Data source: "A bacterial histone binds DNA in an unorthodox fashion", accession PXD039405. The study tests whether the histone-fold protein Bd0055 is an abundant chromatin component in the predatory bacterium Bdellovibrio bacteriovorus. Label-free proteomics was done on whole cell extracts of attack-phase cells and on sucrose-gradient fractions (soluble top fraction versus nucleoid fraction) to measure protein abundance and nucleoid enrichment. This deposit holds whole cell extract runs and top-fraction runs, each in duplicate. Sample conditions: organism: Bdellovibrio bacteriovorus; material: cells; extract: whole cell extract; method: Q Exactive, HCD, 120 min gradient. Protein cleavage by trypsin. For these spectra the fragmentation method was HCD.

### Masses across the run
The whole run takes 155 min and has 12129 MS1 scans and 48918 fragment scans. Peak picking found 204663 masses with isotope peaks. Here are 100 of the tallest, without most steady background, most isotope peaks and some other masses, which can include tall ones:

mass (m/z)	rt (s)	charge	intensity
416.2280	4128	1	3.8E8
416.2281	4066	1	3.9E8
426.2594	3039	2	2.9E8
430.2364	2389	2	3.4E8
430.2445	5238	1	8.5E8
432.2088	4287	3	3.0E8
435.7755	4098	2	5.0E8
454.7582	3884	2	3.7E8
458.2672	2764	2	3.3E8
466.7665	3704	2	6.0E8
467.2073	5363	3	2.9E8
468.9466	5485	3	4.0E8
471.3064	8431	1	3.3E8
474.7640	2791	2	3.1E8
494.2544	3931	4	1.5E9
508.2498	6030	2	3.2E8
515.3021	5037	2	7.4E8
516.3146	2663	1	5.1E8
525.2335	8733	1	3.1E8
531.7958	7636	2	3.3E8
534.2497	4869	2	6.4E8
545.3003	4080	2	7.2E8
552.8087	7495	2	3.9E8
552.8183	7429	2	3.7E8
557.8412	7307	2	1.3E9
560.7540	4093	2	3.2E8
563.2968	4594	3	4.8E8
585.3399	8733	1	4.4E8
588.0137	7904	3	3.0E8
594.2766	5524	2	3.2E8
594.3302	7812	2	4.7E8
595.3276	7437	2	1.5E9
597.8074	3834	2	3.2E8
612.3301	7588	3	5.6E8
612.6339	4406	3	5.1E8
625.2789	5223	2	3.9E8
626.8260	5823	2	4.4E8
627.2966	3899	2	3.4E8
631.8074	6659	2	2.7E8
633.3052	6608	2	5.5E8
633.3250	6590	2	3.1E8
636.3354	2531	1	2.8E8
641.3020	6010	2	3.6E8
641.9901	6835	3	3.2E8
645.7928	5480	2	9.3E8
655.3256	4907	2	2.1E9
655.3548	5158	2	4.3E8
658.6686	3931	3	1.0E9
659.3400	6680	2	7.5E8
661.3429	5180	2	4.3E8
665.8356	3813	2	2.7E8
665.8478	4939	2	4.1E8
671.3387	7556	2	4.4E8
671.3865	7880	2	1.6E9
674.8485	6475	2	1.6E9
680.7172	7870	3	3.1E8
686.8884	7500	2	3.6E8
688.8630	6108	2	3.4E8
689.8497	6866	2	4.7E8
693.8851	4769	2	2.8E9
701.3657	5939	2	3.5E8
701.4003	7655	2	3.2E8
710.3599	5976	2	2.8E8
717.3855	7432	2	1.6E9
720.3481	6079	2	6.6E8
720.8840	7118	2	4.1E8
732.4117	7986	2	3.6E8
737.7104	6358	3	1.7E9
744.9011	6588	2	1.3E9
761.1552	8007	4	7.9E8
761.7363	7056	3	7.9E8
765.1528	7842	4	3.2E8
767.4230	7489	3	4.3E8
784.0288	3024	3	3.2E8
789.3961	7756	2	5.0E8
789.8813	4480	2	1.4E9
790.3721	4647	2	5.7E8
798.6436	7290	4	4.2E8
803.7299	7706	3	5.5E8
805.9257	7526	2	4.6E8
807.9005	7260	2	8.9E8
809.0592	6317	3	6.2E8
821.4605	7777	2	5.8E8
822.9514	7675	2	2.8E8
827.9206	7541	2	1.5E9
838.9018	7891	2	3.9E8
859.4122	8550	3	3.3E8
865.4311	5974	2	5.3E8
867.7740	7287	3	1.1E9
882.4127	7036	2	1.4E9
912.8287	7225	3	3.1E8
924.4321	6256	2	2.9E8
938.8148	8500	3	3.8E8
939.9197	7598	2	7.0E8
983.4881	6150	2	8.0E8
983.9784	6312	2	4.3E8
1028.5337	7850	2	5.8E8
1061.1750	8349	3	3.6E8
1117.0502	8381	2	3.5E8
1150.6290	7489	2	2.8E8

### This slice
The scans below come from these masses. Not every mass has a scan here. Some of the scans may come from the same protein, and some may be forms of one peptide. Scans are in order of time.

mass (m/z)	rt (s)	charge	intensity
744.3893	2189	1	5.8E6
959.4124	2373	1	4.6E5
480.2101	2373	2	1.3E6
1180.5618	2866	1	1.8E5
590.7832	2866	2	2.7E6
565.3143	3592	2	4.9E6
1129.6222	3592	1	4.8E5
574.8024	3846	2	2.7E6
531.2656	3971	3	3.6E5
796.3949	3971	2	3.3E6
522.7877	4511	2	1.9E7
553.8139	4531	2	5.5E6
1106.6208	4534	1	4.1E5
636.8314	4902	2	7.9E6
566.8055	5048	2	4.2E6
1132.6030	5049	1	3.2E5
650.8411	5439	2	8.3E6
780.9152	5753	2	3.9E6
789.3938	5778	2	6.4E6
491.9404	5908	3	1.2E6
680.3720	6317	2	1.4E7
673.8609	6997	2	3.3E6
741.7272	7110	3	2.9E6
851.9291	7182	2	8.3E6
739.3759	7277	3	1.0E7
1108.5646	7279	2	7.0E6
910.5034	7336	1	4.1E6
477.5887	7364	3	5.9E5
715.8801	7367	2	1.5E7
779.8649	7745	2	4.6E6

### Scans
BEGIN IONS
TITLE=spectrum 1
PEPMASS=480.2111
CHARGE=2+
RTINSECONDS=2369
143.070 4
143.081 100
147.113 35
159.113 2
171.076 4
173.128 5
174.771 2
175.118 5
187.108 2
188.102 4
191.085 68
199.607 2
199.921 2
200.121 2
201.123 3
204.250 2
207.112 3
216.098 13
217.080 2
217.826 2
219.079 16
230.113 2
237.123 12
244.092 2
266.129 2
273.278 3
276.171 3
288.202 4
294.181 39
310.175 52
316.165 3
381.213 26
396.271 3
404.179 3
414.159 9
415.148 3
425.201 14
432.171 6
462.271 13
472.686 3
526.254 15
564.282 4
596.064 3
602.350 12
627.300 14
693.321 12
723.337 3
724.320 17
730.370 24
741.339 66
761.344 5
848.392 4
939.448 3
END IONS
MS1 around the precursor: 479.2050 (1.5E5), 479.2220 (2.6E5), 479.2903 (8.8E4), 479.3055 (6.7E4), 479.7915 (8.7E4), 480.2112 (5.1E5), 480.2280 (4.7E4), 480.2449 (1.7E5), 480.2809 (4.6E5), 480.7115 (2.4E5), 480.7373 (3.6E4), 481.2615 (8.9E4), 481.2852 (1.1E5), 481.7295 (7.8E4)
Sequences that fit:
- SMNTTDYK	high
Source protein: NolG efflux transporter (nolG, Q6MM46)
Peak annotations: y1 at 147.113, y2 at 310.175, y3 at 425.201, y4 at 526.254, y5 at 627.300, y6 at 741.339, b2 at 219.079, y6-H2O at 723.337, y6-NH3 at 724.320, a2 at 191.085, int. NT-CO at 188.102, int. NT at 216.098, int. TD at 217.080, int. NTTD at 432.171

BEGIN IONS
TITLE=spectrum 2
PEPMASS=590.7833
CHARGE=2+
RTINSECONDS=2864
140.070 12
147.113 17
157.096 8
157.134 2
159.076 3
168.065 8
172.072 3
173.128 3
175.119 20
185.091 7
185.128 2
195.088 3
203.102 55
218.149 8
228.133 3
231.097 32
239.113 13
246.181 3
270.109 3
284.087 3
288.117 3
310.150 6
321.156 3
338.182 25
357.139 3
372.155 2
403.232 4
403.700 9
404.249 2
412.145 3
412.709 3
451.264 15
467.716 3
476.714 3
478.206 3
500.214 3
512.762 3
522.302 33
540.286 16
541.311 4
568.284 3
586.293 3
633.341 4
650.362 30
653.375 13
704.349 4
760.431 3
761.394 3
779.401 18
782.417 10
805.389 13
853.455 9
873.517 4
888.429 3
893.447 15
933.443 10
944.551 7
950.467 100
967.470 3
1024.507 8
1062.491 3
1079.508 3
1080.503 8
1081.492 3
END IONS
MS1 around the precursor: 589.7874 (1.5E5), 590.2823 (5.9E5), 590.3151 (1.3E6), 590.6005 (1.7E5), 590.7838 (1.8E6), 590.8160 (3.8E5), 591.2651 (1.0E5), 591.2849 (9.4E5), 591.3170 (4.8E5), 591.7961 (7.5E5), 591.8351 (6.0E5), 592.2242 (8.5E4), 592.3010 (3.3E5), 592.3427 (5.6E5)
Sequences that fit:
- TEGNEQAIYR	high
Source protein: NolG efflux transporter (nolG, Q6MM46)
Peak annotations: y1 at 175.119, y2 at 338.182, y3 at 451.264, y4 at 522.302, y5 at 650.362, y6 at 779.401, y7 at 893.447, y8 at 950.467, y9 at 1079.508, b2 at 231.097, b3 at 288.117, y2-NH3 at 321.156, y5-NH3 at 633.341, y6-H2O at 761.394, y8-NH3 at 933.443, y9-NH3 at 1062.491, b3-H2O at 270.109, a2 at 203.102, int. AI-CO at 157.134, int. GN at 172.072, int. AI at 185.128

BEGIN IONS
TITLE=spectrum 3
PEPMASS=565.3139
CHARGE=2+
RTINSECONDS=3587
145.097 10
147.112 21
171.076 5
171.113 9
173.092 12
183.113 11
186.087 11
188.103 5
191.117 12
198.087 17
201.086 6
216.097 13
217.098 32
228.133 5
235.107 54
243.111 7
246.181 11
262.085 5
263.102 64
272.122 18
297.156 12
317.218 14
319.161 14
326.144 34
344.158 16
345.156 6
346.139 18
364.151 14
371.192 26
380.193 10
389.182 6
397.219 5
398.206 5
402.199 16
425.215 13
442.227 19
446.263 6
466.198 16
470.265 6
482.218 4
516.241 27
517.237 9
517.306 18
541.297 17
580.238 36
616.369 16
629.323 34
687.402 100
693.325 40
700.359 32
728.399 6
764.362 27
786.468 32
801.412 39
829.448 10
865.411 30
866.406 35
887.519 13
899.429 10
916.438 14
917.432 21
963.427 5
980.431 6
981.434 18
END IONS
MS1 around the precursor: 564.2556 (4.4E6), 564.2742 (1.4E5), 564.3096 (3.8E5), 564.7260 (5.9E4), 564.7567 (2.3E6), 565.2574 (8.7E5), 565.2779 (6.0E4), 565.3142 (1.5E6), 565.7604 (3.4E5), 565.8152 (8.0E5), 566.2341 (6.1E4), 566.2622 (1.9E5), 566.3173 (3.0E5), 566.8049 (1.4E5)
Sequences that fit:
- GANTVAVAEAVK	high
Source protein: NolG efflux transporter (nolG, Q6MM46)
Peak annotations: y1 at 147.112, y2 at 246.181, y3 at 317.218, y4 at 446.263, y5 at 517.306, y6 at 616.369, y7 at 687.402, y8 at 786.468, y9 at 887.519, b3 at 243.111, b4 at 344.158, b4-H2O at 326.144, b5-H2O at 425.215, int. AEA at 272.122, int. AVAE at 371.192
Probably co-isolated: FDTALNM[Oxidation]GDK (2+), giving b2 at 263.102, y3 at 319.161, b3 at 364.151, y4 at 466.198, y5 at 580.238, y6 at 693.325, y7 at 764.362, y8 at 865.411, y9 at 980.431

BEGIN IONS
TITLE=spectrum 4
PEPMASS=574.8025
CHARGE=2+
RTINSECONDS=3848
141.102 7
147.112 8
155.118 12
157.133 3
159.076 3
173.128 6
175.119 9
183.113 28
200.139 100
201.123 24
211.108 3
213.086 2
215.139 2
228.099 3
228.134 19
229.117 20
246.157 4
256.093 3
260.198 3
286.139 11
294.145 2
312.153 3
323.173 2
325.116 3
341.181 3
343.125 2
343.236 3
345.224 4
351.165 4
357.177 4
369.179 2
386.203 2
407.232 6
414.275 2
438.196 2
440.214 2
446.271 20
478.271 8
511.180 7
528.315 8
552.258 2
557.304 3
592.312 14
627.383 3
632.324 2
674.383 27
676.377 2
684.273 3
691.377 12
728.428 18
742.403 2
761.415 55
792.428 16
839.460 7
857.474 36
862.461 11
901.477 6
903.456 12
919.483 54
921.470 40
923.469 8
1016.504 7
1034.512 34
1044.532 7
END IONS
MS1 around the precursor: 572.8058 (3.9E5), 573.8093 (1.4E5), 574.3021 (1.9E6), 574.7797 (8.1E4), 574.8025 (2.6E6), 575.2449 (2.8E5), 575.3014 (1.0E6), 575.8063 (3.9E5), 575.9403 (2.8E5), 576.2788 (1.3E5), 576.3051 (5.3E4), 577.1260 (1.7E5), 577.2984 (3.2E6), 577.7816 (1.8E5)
Sequences that fit:
- NIETVNAM[Oxidation]LK	high
Source protein: NolG efflux transporter (nolG, Q6MM46)
Peak annotations: y1 at 147.112, y2 at 260.198, y3 at 407.232, y4 at 478.271, y5 at 592.312, y6 at 691.377, y7 at 792.428, y8 at 921.470, b2 at 228.134, b3 at 357.177, y3-CH4SO at 343.236, y5-CH4SO at 528.315, y6-CH4SO at 627.383, y7-CH4SO at 728.428, y8-CH4SO at 857.474, y8-H2O at 903.456, b2-NH3 at 211.108, b4-H2O at 440.214, a2 at 200.139, int. TVNA at 386.203
Probably co-isolated: LDGTSVETVAR (2+), giving y1 at 175.119, b2 at 229.117, y2 at 246.157, b3 at 286.139, y3 at 345.224, y4 at 446.271, y6 at 674.383, y7 at 761.415, y8 at 862.461, y9 at 919.483, y10 at 1034.512

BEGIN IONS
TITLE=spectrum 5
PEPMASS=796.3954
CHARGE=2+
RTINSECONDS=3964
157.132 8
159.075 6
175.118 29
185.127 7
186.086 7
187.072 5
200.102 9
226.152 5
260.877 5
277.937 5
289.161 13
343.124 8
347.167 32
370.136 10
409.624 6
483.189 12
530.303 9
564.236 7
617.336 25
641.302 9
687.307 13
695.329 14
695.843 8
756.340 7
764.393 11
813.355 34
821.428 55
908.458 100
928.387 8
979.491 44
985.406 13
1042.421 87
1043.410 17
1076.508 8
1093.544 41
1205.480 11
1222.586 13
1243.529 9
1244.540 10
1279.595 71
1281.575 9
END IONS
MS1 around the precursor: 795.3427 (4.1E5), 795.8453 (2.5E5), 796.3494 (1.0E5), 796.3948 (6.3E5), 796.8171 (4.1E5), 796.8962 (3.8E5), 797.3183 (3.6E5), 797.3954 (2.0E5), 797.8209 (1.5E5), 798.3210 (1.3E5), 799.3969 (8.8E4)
Sequences that fit:
- IAQGENASGFSQINR	high
Source protein: NolG efflux transporter (nolG, Q6MM46)
Peak annotations: y1 at 175.118, y2 at 289.161, y4 at 530.303, y5 at 617.336, y6 at 764.393, y7 at 821.428, y8 at 908.458, y9 at 979.491, y10 at 1093.544, y11 at 1222.586, y12 at 1279.595, b2 at 185.127, y10-NH3 at 1076.508, y13-H2O++ at 695.329, a2 at 157.132, int. AS at 159.075, int. QG at 186.086, int. GE at 187.072, int. AQ at 200.102

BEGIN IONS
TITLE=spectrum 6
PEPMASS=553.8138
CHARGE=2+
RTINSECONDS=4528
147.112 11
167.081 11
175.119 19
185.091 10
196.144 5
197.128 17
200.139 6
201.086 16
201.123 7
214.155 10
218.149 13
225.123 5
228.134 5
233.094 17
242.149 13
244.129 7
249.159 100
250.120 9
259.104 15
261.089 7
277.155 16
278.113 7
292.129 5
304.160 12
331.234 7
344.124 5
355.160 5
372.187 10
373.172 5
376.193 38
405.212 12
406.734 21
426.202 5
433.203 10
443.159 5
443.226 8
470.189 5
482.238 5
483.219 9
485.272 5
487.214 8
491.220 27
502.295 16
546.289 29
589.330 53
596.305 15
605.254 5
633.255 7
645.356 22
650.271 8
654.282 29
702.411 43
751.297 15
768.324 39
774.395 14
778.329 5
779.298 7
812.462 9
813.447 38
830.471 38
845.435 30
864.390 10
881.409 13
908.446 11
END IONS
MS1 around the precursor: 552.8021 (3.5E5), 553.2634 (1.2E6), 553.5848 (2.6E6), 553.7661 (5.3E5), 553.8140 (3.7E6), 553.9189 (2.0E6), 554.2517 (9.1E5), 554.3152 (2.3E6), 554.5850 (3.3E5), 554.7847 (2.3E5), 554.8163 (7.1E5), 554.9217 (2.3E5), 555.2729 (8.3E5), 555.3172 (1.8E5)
Sequences that fit:
- YIQISGNLAK	high
Source protein: NolG efflux transporter (nolG, Q6MM46)
Peak annotations: y1 at 147.112, y2 at 218.149, y3 at 331.234, y5 at 502.295, y6 at 589.330, y7 at 702.411, y8 at 830.471, b2 at 277.155, b3 at 405.212, y2-H2O at 200.139, y2-NH3 at 201.123, y5-NH3 at 485.272, y8-H2O at 812.462, y8-NH3 at 813.447, y8-H2O++ at 406.734, a2 at 249.159, int. SGN at 259.104, int. ISGN at 372.187
Probably co-isolated: EMAEVLEER (2+), giving y1 at 175.119, b2 at 261.089, y2 at 304.160, y3 at 433.203, y4 at 546.289, y5 at 645.356, y6 at 774.395, y7 at 845.435

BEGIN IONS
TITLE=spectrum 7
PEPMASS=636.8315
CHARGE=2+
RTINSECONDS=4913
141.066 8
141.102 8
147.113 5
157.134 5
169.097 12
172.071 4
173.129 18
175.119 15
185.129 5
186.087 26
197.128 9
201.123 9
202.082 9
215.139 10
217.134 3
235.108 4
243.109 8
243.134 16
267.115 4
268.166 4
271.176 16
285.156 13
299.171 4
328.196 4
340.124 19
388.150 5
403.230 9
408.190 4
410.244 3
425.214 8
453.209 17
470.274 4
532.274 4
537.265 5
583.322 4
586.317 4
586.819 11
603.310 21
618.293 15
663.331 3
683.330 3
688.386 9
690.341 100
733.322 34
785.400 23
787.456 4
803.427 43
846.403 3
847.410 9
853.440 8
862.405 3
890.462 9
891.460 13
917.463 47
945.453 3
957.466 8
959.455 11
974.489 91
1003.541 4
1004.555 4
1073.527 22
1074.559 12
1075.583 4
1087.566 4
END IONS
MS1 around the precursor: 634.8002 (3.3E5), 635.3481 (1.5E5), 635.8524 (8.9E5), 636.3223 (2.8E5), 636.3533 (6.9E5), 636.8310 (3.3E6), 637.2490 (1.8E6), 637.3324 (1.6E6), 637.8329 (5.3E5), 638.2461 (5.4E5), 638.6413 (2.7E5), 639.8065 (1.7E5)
Sequences that fit:
- GGALGNISAEVER	high
Source protein: NolG efflux transporter (nolG, Q6MM46)
Peak annotations: y1 at 175.119, y3 at 403.230, y4 at 532.274, y5 at 603.310, y6 at 690.341, y7 at 803.427, y8 at 917.463, y9 at 974.489, y10 at 1087.566, b3 at 186.087, b4 at 299.171, b7 at 583.322, y9-NH3 at 957.466, b6-NH3 at 453.209, a4 at 271.176, int. AL-CO at 157.134, int. GN at 172.071, int. IS-CO at 173.129, int. AL at 185.129, int. IS at 201.123, int. LGN at 285.156

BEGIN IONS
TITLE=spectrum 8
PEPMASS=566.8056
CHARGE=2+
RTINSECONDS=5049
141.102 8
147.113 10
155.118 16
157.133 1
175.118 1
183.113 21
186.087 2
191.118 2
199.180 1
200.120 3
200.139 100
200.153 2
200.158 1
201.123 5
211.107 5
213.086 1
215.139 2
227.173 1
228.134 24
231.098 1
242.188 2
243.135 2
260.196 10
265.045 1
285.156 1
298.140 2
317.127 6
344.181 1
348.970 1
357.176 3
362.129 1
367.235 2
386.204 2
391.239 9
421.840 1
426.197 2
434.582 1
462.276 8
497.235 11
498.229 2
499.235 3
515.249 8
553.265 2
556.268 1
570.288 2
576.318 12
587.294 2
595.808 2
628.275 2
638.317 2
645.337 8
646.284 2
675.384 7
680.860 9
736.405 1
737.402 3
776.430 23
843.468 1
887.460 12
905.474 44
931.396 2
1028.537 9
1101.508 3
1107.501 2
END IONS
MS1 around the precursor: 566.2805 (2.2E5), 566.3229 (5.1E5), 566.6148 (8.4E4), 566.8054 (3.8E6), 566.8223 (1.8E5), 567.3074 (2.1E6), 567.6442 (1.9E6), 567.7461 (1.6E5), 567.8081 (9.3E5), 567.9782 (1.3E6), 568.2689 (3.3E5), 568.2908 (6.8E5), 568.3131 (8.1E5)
Against scan 4, the neutral mass is about 15.99 Da lighter. The peaks in common include that scan's b2, b3, y1 and y2. Shifted by that mass: that scan's y3 to 391.239, y4 to 462.276, y5 to 576.318, y6 to 675.384, y7 to 776.430.
Sequences that fit:
- NIETVNAMLK	high
Source protein: NolG efflux transporter (nolG, Q6MM46)
Peak annotations: y1 at 147.113, y2 at 260.196, y3 at 391.239, y4 at 462.276, y5 at 576.318, y6 at 675.384, y7 at 776.430, y8 at 905.474, b2 at 228.134, b3 at 357.176, y2-H2O at 242.188, y8-H2O at 887.460, b2-NH3 at 211.107, a2 at 200.139, int. TV-H2O at 183.113, int. NA at 186.087, int. TV at 201.123, int. ET-H2O at 213.086, int. IE-CO at 215.139, int. ET at 231.098, int. IE at 243.135, int. VNA at 285.156, int. NAM at 317.127, int. IET at 344.181, int. TVNA at 386.204

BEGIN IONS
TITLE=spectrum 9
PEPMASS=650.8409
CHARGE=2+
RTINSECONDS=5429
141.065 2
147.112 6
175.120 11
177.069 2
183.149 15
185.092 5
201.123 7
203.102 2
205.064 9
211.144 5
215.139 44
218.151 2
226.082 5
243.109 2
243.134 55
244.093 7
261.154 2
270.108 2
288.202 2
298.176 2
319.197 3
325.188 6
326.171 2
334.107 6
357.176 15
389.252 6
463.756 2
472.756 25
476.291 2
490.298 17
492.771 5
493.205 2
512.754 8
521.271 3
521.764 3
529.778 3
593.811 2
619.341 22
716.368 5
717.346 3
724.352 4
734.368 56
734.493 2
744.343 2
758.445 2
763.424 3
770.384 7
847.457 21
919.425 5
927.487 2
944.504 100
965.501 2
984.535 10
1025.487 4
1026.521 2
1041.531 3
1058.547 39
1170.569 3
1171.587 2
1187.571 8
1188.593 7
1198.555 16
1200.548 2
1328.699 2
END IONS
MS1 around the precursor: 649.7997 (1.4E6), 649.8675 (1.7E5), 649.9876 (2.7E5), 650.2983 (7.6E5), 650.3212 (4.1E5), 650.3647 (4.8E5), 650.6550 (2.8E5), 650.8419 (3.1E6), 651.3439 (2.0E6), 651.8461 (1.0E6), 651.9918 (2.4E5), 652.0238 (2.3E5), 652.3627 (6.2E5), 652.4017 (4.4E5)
Sequences that fit:
- IENPIDETTLR	high
Source protein: NolG efflux transporter (nolG, Q6MM46)
Peak annotations: y1 at 175.120, y2 at 288.202, y3 at 389.252, y4 at 490.298, y5 at 619.341, y6 at 734.368, y7 at 847.457, y8 at 944.504, y8++ at 472.756, y9 at 1058.547, y9++ at 529.778, b2 at 243.134, b3 at 357.176, y6-NH3 at 717.346, y8-NH3 at 927.487, y9-NH3 at 1041.531, y10-NH3 at 1170.569, a2 at 215.139, int. PI-CO at 183.149, int. TT-H2O at 185.092, int. TT at 203.102, int. PI at 211.144, int. EN-H2O at 226.082, int. EN at 244.093, int. NPI at 325.188, int. PID at 326.171

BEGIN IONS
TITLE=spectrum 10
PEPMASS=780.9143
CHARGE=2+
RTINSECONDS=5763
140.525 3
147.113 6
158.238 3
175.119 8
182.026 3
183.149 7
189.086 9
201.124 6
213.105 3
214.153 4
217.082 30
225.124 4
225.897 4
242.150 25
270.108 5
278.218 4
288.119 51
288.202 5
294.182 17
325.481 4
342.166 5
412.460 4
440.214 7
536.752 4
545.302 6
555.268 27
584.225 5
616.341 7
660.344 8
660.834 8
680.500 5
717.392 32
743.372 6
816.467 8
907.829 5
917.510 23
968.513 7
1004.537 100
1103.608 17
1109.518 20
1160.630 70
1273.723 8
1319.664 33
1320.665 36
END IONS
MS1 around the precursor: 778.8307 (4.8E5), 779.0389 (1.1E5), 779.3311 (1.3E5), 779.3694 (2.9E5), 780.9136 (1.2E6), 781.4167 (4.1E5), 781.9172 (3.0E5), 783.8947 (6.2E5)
Sequences that fit:
- SEALGVSTVTAGAELR	high
Source protein: NolG efflux transporter (nolG, Q6MM46)
Peak annotations: y1 at 175.119, y2 at 288.202, y5 at 545.302, y6 at 616.341, y7 at 717.392, y8 at 816.467, y9 at 917.510, y10 at 1004.537, y11 at 1103.608, y12 at 1160.630, y13 at 1273.723, b2 at 217.082, b3 at 288.119, b3-H2O at 270.108, b5-H2O at 440.214, a2 at 189.086, int. TV at 201.124, int. ALG at 242.150

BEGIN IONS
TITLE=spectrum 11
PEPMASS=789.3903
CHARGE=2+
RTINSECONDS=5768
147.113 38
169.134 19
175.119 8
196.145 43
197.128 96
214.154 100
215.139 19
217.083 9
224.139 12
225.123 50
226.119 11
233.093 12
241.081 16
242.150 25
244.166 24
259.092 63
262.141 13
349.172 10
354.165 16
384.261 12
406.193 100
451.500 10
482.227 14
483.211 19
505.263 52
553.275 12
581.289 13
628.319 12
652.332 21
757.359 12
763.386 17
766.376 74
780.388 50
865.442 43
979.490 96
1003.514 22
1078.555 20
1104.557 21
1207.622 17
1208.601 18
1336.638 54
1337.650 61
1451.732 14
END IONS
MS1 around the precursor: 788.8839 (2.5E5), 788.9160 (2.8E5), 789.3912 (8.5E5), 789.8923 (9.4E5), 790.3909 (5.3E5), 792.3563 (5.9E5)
Sequences that fit:
- QIEEVNVNFVGSDK	high
Source protein: NolG efflux transporter (nolG, Q6MM46)
Peak annotations: y1 at 147.113, y2 at 262.141, y3 at 349.172, y4 at 406.193, y5 at 505.263, y6 at 652.332, y7 at 766.376, y8 at 865.442, y9 at 979.490, y10 at 1078.555, y12 at 1336.638, b2 at 242.150, b2-H2O at 224.139, b2-NH3 at 225.123, b3-NH3 at 354.165, b4-H2O at 482.227, b4-NH3 at 483.211, b5-H2O at 581.289, a2 at 214.154, precursor-H2O++ at 780.388, int. EE-H2O at 241.081, int. EE at 259.092, y12 isotope at 1337.650

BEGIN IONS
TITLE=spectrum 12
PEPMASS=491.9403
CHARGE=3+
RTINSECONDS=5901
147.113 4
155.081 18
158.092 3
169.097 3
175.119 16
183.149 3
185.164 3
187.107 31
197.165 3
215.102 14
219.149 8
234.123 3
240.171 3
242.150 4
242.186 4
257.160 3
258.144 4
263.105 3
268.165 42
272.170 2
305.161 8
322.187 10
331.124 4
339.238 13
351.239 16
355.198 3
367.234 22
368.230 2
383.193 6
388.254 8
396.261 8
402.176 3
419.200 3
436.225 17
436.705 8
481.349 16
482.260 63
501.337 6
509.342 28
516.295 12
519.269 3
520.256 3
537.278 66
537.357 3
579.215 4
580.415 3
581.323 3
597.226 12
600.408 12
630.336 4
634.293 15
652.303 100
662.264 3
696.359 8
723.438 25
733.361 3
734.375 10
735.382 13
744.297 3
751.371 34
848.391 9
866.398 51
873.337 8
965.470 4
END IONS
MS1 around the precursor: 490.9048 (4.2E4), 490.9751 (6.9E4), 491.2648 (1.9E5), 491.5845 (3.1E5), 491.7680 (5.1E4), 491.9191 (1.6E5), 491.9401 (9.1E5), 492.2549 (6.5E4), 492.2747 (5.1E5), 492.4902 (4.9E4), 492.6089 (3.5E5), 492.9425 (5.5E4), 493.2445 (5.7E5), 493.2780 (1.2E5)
Sequences that fit:
- KIPGLVDVDTNFR	high
Source protein: NolG efflux transporter (nolG, Q6MM46)
Peak annotations: y1 at 175.119, y2 at 322.187, y3 at 436.225, y4 at 537.278, y5 at 652.303, y6 at 751.371, y7 at 866.398, y8 at 965.470, b2 at 242.186, b3 at 339.238, b4 at 396.261, b5 at 509.342, b7 at 723.438, y1-NH3 at 158.092, y2-NH3 at 305.161, y3-NH3 at 419.200, y4-H2O at 519.269, y4-NH3 at 520.256, y5-H2O at 634.293, y6-H2O at 733.361, y7-H2O at 848.391, a5 at 481.349, int. PG at 155.081, int. VD-CO at 187.107, int. VD at 215.102, int. IPG at 268.165, int. DTN at 331.124, int. PGLV at 367.234, int. PGLVD at 482.260

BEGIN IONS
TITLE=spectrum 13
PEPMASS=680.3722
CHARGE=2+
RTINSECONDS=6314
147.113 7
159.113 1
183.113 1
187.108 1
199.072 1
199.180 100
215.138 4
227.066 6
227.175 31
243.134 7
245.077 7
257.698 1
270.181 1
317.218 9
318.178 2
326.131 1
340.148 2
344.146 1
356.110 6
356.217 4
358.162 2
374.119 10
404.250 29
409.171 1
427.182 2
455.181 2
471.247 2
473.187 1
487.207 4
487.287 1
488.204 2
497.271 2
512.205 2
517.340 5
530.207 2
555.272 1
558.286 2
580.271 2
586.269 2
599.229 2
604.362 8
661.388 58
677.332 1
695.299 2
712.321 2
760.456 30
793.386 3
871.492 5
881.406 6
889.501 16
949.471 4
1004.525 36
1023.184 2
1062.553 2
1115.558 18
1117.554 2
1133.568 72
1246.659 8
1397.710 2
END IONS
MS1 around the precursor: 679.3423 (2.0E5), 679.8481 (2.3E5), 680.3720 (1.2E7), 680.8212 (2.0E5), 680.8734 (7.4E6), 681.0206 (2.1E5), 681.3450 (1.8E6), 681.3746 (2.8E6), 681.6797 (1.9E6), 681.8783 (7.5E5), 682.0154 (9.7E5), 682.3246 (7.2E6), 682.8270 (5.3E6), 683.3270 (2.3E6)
Sequences that fit:
- LIEDEVGSISGLK	high
Source protein: NolG efflux transporter (nolG, Q6MM46)
Peak annotations: y1 at 147.113, y3 at 317.218, y4 at 404.250, y5 at 517.340, y6 at 604.362, y7 at 661.388, y8 at 760.456, y9 at 889.501, y10 at 1004.525, y11 at 1133.568, y12 at 1246.659, b2 at 227.175, b3 at 356.217, b4 at 471.247, y9-H2O at 871.492, y11-H2O at 1115.558, y11-H2O++ at 558.286, a2 at 199.180, int. IE-CO at 215.138, int. ED-H2O at 227.066, int. IE at 243.134, int. ED at 245.077, int. IED-H2O at 340.148, int. DEV at 344.146, int. EDE-H2O at 356.110, int. IED at 358.162, int. EDE at 374.119, int. EDEV at 473.187, int. IEDE at 487.207

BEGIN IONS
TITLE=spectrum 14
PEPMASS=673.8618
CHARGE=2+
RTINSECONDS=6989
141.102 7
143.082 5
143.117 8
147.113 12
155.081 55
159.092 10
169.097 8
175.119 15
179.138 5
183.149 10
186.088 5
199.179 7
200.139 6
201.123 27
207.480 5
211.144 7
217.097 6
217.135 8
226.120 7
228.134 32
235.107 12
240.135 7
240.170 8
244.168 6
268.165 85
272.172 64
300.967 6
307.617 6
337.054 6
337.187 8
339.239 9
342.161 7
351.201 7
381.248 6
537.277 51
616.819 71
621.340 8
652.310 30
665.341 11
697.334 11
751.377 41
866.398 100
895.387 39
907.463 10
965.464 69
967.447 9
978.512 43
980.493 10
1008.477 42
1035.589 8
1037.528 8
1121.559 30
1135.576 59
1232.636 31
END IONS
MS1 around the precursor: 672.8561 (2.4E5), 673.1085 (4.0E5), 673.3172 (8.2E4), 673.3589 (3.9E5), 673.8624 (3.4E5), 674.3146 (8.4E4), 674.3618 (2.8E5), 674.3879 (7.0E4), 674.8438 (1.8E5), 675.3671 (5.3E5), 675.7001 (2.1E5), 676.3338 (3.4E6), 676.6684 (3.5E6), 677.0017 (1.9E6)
Sequences that fit:
- IPGLVDVDTNFR at M+1	high
Source protein: NolG efflux transporter (nolG, Q6MM46)
Peak annotations: y1 at 175.119, y4 at 537.277, y5 at 652.310, y6 at 751.377, y7 at 866.398, y8 at 965.464, y10 at 1135.576, y11 at 1232.636, y11++ at 616.819, b2 at 211.144, b3 at 268.165, b4 at 381.248, a2 at 183.149, a3 at 240.170, int. PG at 155.081

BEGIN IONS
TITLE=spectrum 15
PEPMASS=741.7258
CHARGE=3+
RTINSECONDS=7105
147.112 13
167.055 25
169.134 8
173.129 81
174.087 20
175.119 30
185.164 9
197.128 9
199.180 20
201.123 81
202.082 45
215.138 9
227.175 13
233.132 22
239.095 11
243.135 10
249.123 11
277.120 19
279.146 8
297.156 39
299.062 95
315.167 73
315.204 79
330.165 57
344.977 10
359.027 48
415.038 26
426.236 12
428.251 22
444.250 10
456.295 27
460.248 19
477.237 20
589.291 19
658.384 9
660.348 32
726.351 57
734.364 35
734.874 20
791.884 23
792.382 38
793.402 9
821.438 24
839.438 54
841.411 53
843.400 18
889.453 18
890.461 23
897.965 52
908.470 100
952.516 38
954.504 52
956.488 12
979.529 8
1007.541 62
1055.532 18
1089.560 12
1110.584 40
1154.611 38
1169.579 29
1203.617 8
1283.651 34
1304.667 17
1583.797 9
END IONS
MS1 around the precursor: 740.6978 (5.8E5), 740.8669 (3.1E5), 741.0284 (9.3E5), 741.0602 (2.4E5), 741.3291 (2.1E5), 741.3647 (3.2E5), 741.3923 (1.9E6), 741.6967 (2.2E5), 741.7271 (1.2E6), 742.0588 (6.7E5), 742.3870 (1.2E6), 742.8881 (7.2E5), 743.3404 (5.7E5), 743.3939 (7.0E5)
Sequences that fit:
- NSILLVDYTNHLIHEGVER at M+1	high
Source protein: NolG efflux transporter (nolG, Q6MM46)
Peak annotations: y1 at 175.119, y4 at 460.248, y5 at 589.291, y6 at 726.351, y7 at 839.438, y8 at 952.516, y9 at 1089.560, y10 at 1203.617, y11 at 1304.667, y12++ at 734.364, y13++ at 791.884, y14++ at 841.411, y15++ at 897.965, y16++ at 954.504, b2 at 202.082, b3 at 315.167, b4 at 428.251, y7-H2O at 821.438, y15-NH3++ at 889.453, b3-H2O at 297.156, a2 at 174.087, y13++ isotope at 792.382

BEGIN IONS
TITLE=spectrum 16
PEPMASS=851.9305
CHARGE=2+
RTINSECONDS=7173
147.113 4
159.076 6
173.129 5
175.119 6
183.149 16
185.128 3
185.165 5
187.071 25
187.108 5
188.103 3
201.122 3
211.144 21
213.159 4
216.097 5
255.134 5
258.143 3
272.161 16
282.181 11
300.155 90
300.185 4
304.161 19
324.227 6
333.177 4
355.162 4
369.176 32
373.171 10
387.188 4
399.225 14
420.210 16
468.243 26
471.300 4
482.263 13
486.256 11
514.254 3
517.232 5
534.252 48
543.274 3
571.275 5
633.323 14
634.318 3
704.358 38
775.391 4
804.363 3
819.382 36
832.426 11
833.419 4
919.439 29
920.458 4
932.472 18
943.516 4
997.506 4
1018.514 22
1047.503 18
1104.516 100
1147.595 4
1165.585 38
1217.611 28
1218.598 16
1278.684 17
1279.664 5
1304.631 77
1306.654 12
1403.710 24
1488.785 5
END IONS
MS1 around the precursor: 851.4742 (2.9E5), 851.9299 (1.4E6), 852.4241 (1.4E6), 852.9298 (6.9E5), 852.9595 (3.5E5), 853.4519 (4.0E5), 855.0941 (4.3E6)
Sequences that fit:
- DAIVSIGDIDAVNSGEK	high
Source protein: NolG efflux transporter (nolG, Q6MM46)
Peak annotations: y1 at 147.113, y3 at 333.177, y4 at 420.210, y5 at 534.252, y6 at 633.323, y7 at 704.358, y8 at 819.382, y9 at 932.472, y10 at 1047.503, y11 at 1104.516, y12 at 1217.611, y13 at 1304.631, y14 at 1403.710, b2 at 187.071, b3 at 300.155, b4 at 399.225, b5 at 486.256, y2-H2O at 258.143, y5-NH3 at 517.232, b5-H2O at 468.243, a2 at 159.076, a3 at 272.161, int. SI-CO at 173.129, int. AI at 185.128, int. IV-CO at 185.165, int. VS at 187.108, int. SI at 201.122, int. IV at 213.159, int. SIGD at 373.171

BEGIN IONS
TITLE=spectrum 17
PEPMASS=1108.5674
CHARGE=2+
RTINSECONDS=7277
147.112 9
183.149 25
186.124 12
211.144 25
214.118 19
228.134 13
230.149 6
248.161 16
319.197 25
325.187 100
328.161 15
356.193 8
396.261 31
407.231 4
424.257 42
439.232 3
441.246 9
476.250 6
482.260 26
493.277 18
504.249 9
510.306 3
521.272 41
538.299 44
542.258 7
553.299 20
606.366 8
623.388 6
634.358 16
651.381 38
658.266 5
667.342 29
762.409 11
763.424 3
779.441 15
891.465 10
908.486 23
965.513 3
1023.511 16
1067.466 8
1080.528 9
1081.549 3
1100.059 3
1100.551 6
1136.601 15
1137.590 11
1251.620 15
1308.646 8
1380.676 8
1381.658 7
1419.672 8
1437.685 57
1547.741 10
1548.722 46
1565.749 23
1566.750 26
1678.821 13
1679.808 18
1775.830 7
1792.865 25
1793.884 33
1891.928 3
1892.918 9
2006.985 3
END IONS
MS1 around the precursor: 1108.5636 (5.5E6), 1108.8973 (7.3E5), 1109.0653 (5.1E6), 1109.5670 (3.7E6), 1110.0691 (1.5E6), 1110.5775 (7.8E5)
Sequences that fit:
- PLNVNIQGEDLDQLNAYATK	high
Source protein: NolG efflux transporter (nolG, Q6MM46)
Peak annotations: y1 at 147.112, y2 at 248.161, y3 at 319.197, y4 at 482.260, y5 at 553.299, y6 at 667.342, y8 at 908.486, y9 at 1023.511, y10 at 1136.601, y11 at 1251.620, y12 at 1380.676, y13 at 1437.685, y14 at 1565.749, y15 at 1678.821, y16 at 1792.865, y17 at 1891.928, b2 at 211.144, b3 at 325.187, b4 at 424.257, b5 at 538.299, b6 at 651.381, b7 at 779.441, b9 at 965.513, b10 at 1080.528, b12 at 1308.646, y2-H2O at 230.149, y8-NH3 at 891.465, y14-H2O at 1547.741, y14-NH3 at 1548.722, y16-NH3 at 1775.830, b4-NH3 at 407.231, b5-NH3 at 521.272, b6-NH3 at 634.358, b7-NH3 at 762.409, b13-NH3 at 1419.672, a2 at 183.149, a4 at 396.261, a5 at 510.306, a6 at 623.388, precursor-NH3++ at 1100.059, int. NV-CO at 186.124, int. NV at 214.118, int. LN at 228.134, int. NVN at 328.161, int. NIQ at 356.193, int. LNVN at 441.246, y14 isotope at 1566.750, y16 isotope at 1793.884

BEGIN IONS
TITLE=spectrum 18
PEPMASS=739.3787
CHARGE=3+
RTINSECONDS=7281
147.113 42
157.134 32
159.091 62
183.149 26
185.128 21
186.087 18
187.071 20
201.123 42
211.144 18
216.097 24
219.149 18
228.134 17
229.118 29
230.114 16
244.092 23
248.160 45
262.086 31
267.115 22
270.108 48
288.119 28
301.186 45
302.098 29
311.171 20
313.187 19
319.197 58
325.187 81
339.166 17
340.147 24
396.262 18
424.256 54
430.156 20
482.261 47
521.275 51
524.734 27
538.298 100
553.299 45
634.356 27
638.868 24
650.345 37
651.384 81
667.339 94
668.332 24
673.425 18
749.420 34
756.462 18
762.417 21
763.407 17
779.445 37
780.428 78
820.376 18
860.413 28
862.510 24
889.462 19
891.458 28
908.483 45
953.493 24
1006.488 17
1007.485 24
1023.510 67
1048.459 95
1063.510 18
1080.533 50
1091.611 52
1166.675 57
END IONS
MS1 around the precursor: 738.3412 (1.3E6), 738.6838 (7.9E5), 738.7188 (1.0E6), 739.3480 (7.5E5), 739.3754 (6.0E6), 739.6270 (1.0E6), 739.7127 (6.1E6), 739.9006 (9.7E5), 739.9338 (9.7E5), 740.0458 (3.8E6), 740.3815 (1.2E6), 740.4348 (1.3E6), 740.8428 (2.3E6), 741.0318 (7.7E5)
The same neutral mass as scan 17, in a different charge state and at about the same time. The peaks in common include scan 17's y1, y2, y3, y4, y5, y6, y8 and y9.
Sequences that fit:
- PLNVNIQGEDLDQLNAYATK	high
Source protein: NolG efflux transporter (nolG, Q6MM46)
Peak annotations: y1 at 147.113, y2 at 248.160, y3 at 319.197, y4 at 482.261, y5 at 553.299, y6 at 667.339, y7 at 780.428, y8 at 908.483, y9 at 1023.510, b2 at 211.144, b3 at 325.187, b4 at 424.256, b5 at 538.298, b6 at 651.384, b7 at 779.445, b10 at 1080.533, y3-H2O at 301.186, y8-NH3 at 891.458, y9-NH3 at 1006.488, b5-NH3 at 521.275, b6-NH3 at 634.356, b7-NH3 at 762.417, b10-NH3 at 1063.510, a2 at 183.149, a4 at 396.262, int. QG at 186.087, int. GE at 187.071, int. DL-CO at 201.123, int. DQ-CO at 216.097, int. LN at 228.134, int. DL at 229.118, int. DQ at 244.092, int. GED at 302.098, int. QGED at 430.156

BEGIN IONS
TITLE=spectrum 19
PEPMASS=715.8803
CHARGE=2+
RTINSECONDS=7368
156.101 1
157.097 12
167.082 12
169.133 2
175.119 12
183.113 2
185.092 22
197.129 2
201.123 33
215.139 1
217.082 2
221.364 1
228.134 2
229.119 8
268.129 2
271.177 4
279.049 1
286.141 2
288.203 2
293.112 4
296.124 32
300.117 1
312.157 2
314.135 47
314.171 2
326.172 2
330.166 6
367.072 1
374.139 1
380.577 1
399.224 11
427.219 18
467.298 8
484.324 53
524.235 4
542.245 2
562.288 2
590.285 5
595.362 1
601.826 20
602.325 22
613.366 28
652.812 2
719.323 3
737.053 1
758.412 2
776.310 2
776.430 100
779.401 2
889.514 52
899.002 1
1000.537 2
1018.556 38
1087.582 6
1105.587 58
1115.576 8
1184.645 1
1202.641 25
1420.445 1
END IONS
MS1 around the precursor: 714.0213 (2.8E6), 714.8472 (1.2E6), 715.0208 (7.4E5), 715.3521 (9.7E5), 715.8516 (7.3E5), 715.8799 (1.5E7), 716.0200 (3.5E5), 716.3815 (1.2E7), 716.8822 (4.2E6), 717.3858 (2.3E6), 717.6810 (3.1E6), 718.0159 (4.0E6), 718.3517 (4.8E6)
Sequences that fit:
- DLPSEIYEPVIR	high
Source protein: NolG efflux transporter (nolG, Q6MM46)
Peak annotations: y1 at 175.119, y2 at 288.203, y4 at 484.324, y5 at 613.366, y6 at 776.430, y7 at 889.514, y8 at 1018.556, y9 at 1105.587, y10 at 1202.641, y10++ at 601.826, b2 at 229.119, b3 at 326.172, b5 at 542.245, y2-NH3 at 271.177, y4-NH3 at 467.298, y5-H2O at 595.362, y6-H2O at 758.412, y8-H2O at 1000.537, y9-H2O at 1087.582, b5-H2O at 524.235, a2 at 201.123, int. PS-CO at 157.097, int. PS-H2O at 167.082, int. PV-CO at 169.133, int. PS at 185.092, int. PV at 197.129, int. SE at 217.082, int. YE at 293.112, int. PSE-H2O at 296.124, int. SEI-H2O at 312.157, int. PSE at 314.135, int. SEI at 330.166, int. LPSE at 427.219, int. PSEIY at 590.285, int. PSEIYE at 719.323, y10++ isotope at 602.325

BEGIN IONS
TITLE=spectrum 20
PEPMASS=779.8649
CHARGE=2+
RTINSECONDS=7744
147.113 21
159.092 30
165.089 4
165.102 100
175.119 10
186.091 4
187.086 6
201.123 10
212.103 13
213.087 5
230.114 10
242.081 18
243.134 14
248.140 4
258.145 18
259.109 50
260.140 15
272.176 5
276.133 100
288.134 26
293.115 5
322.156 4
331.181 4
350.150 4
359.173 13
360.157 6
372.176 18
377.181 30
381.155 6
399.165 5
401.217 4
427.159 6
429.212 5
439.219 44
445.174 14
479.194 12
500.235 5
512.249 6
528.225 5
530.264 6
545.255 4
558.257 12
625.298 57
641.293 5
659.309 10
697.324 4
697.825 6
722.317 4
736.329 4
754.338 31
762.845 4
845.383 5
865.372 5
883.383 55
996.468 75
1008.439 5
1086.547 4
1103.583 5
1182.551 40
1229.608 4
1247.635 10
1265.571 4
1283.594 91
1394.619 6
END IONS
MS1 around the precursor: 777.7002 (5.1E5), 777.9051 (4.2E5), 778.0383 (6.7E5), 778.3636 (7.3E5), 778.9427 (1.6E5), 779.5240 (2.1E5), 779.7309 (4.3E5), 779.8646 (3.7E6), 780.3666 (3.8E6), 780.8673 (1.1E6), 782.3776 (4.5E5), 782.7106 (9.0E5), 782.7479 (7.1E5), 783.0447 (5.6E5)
Sequences that fit:
- FQTWLEEWYEK	high
Source protein: NolG efflux transporter (nolG, Q6MM46)
Peak annotations: y1 at 147.113, y3 at 439.219, y4 at 625.298, y5 at 754.338, y6 at 883.383, y7 at 996.468, y8 at 1182.551, b2 at 276.133, b3 at 377.181, y2-H2O at 258.145, y5-H2O at 736.329, y6-H2O at 865.372, y10-H2O++ at 697.324, y10-NH3++ at 697.825, b2-NH3 at 259.109, b3-H2O at 359.173, b3-NH3 at 360.157, b4-H2O at 545.255, b9-H2O at 1265.571, b10-H2O at 1394.619, a2 at 248.140, int. QT-H2O at 212.103, int. QT at 230.114, int. LE at 243.134, int. TW-CO at 260.140, int. TW at 288.134, int. YE at 293.115, int. WY-CO at 322.156, int. WY at 350.150, int. LEE at 372.176, int. TWL at 401.217, int. EEW-H2O at 427.159, int. WLE at 429.212, int. EEW at 445.174, int. EWY at 479.194, int. TWLE at 530.264, int. WLEE at 558.257, immonium W at 159.092

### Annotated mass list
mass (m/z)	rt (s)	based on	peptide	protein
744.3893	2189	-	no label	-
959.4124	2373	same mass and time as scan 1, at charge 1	SMNTTDYK	nolG
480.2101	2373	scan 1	SMNTTDYK	nolG
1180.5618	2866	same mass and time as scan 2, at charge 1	TEGNEQAIYR	nolG
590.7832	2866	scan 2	TEGNEQAIYR	nolG
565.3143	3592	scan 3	GANTVAVAEAVK	nolG
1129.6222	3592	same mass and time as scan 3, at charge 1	GANTVAVAEAVK	nolG
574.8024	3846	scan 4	NIETVNAM[Oxidation]LK	nolG
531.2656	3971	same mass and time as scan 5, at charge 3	IAQGENASGFSQINR	nolG
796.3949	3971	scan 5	IAQGENASGFSQINR	nolG
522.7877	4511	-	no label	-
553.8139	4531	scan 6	YIQISGNLAK	nolG
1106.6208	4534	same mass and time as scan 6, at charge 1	YIQISGNLAK	nolG
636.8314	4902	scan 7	GGALGNISAEVER	nolG
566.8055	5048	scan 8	NIETVNAMLK	nolG
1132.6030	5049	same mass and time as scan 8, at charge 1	NIETVNAMLK	nolG
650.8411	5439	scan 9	IENPIDETTLR	nolG
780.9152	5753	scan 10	SEALGVSTVTAGAELR	nolG
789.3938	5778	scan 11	QIEEVNVNFVGSDK	nolG
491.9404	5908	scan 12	KIPGLVDVDTNFR	nolG
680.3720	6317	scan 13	LIEDEVGSISGLK	nolG
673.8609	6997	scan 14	IPGLVDVDTNFR at M+1	nolG
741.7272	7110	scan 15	NSILLVDYTNHLIHEGVER at M+1	nolG
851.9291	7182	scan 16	DAIVSIGDIDAVNSGEK	nolG
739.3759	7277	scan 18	PLNVNIQGEDLDQLNAYATK	nolG
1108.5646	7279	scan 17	PLNVNIQGEDLDQLNAYATK	nolG
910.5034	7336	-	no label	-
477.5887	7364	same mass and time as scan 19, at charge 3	DLPSEIYEPVIR	nolG
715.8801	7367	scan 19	DLPSEIYEPVIR	nolG
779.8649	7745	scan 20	FQTWLEEWYEK	nolG

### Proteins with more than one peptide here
- Scans 1, 2, 3, 4, 5, 6, 7, 8, 9, 10, 11, 12, 13, 14, 15, 16, 17, 18, 19 and 20: 18 peptides of NolG efflux transporter (nolG, Q6MM46). These scans cover residues 66-78, 118-129, 218-228, 238-251, 289-300, 302-311, 514-524, 629-636, 649-685, 692-704, 719-734, 737-746, 787-801, 807-829 and 927-945 of its 1033 residues.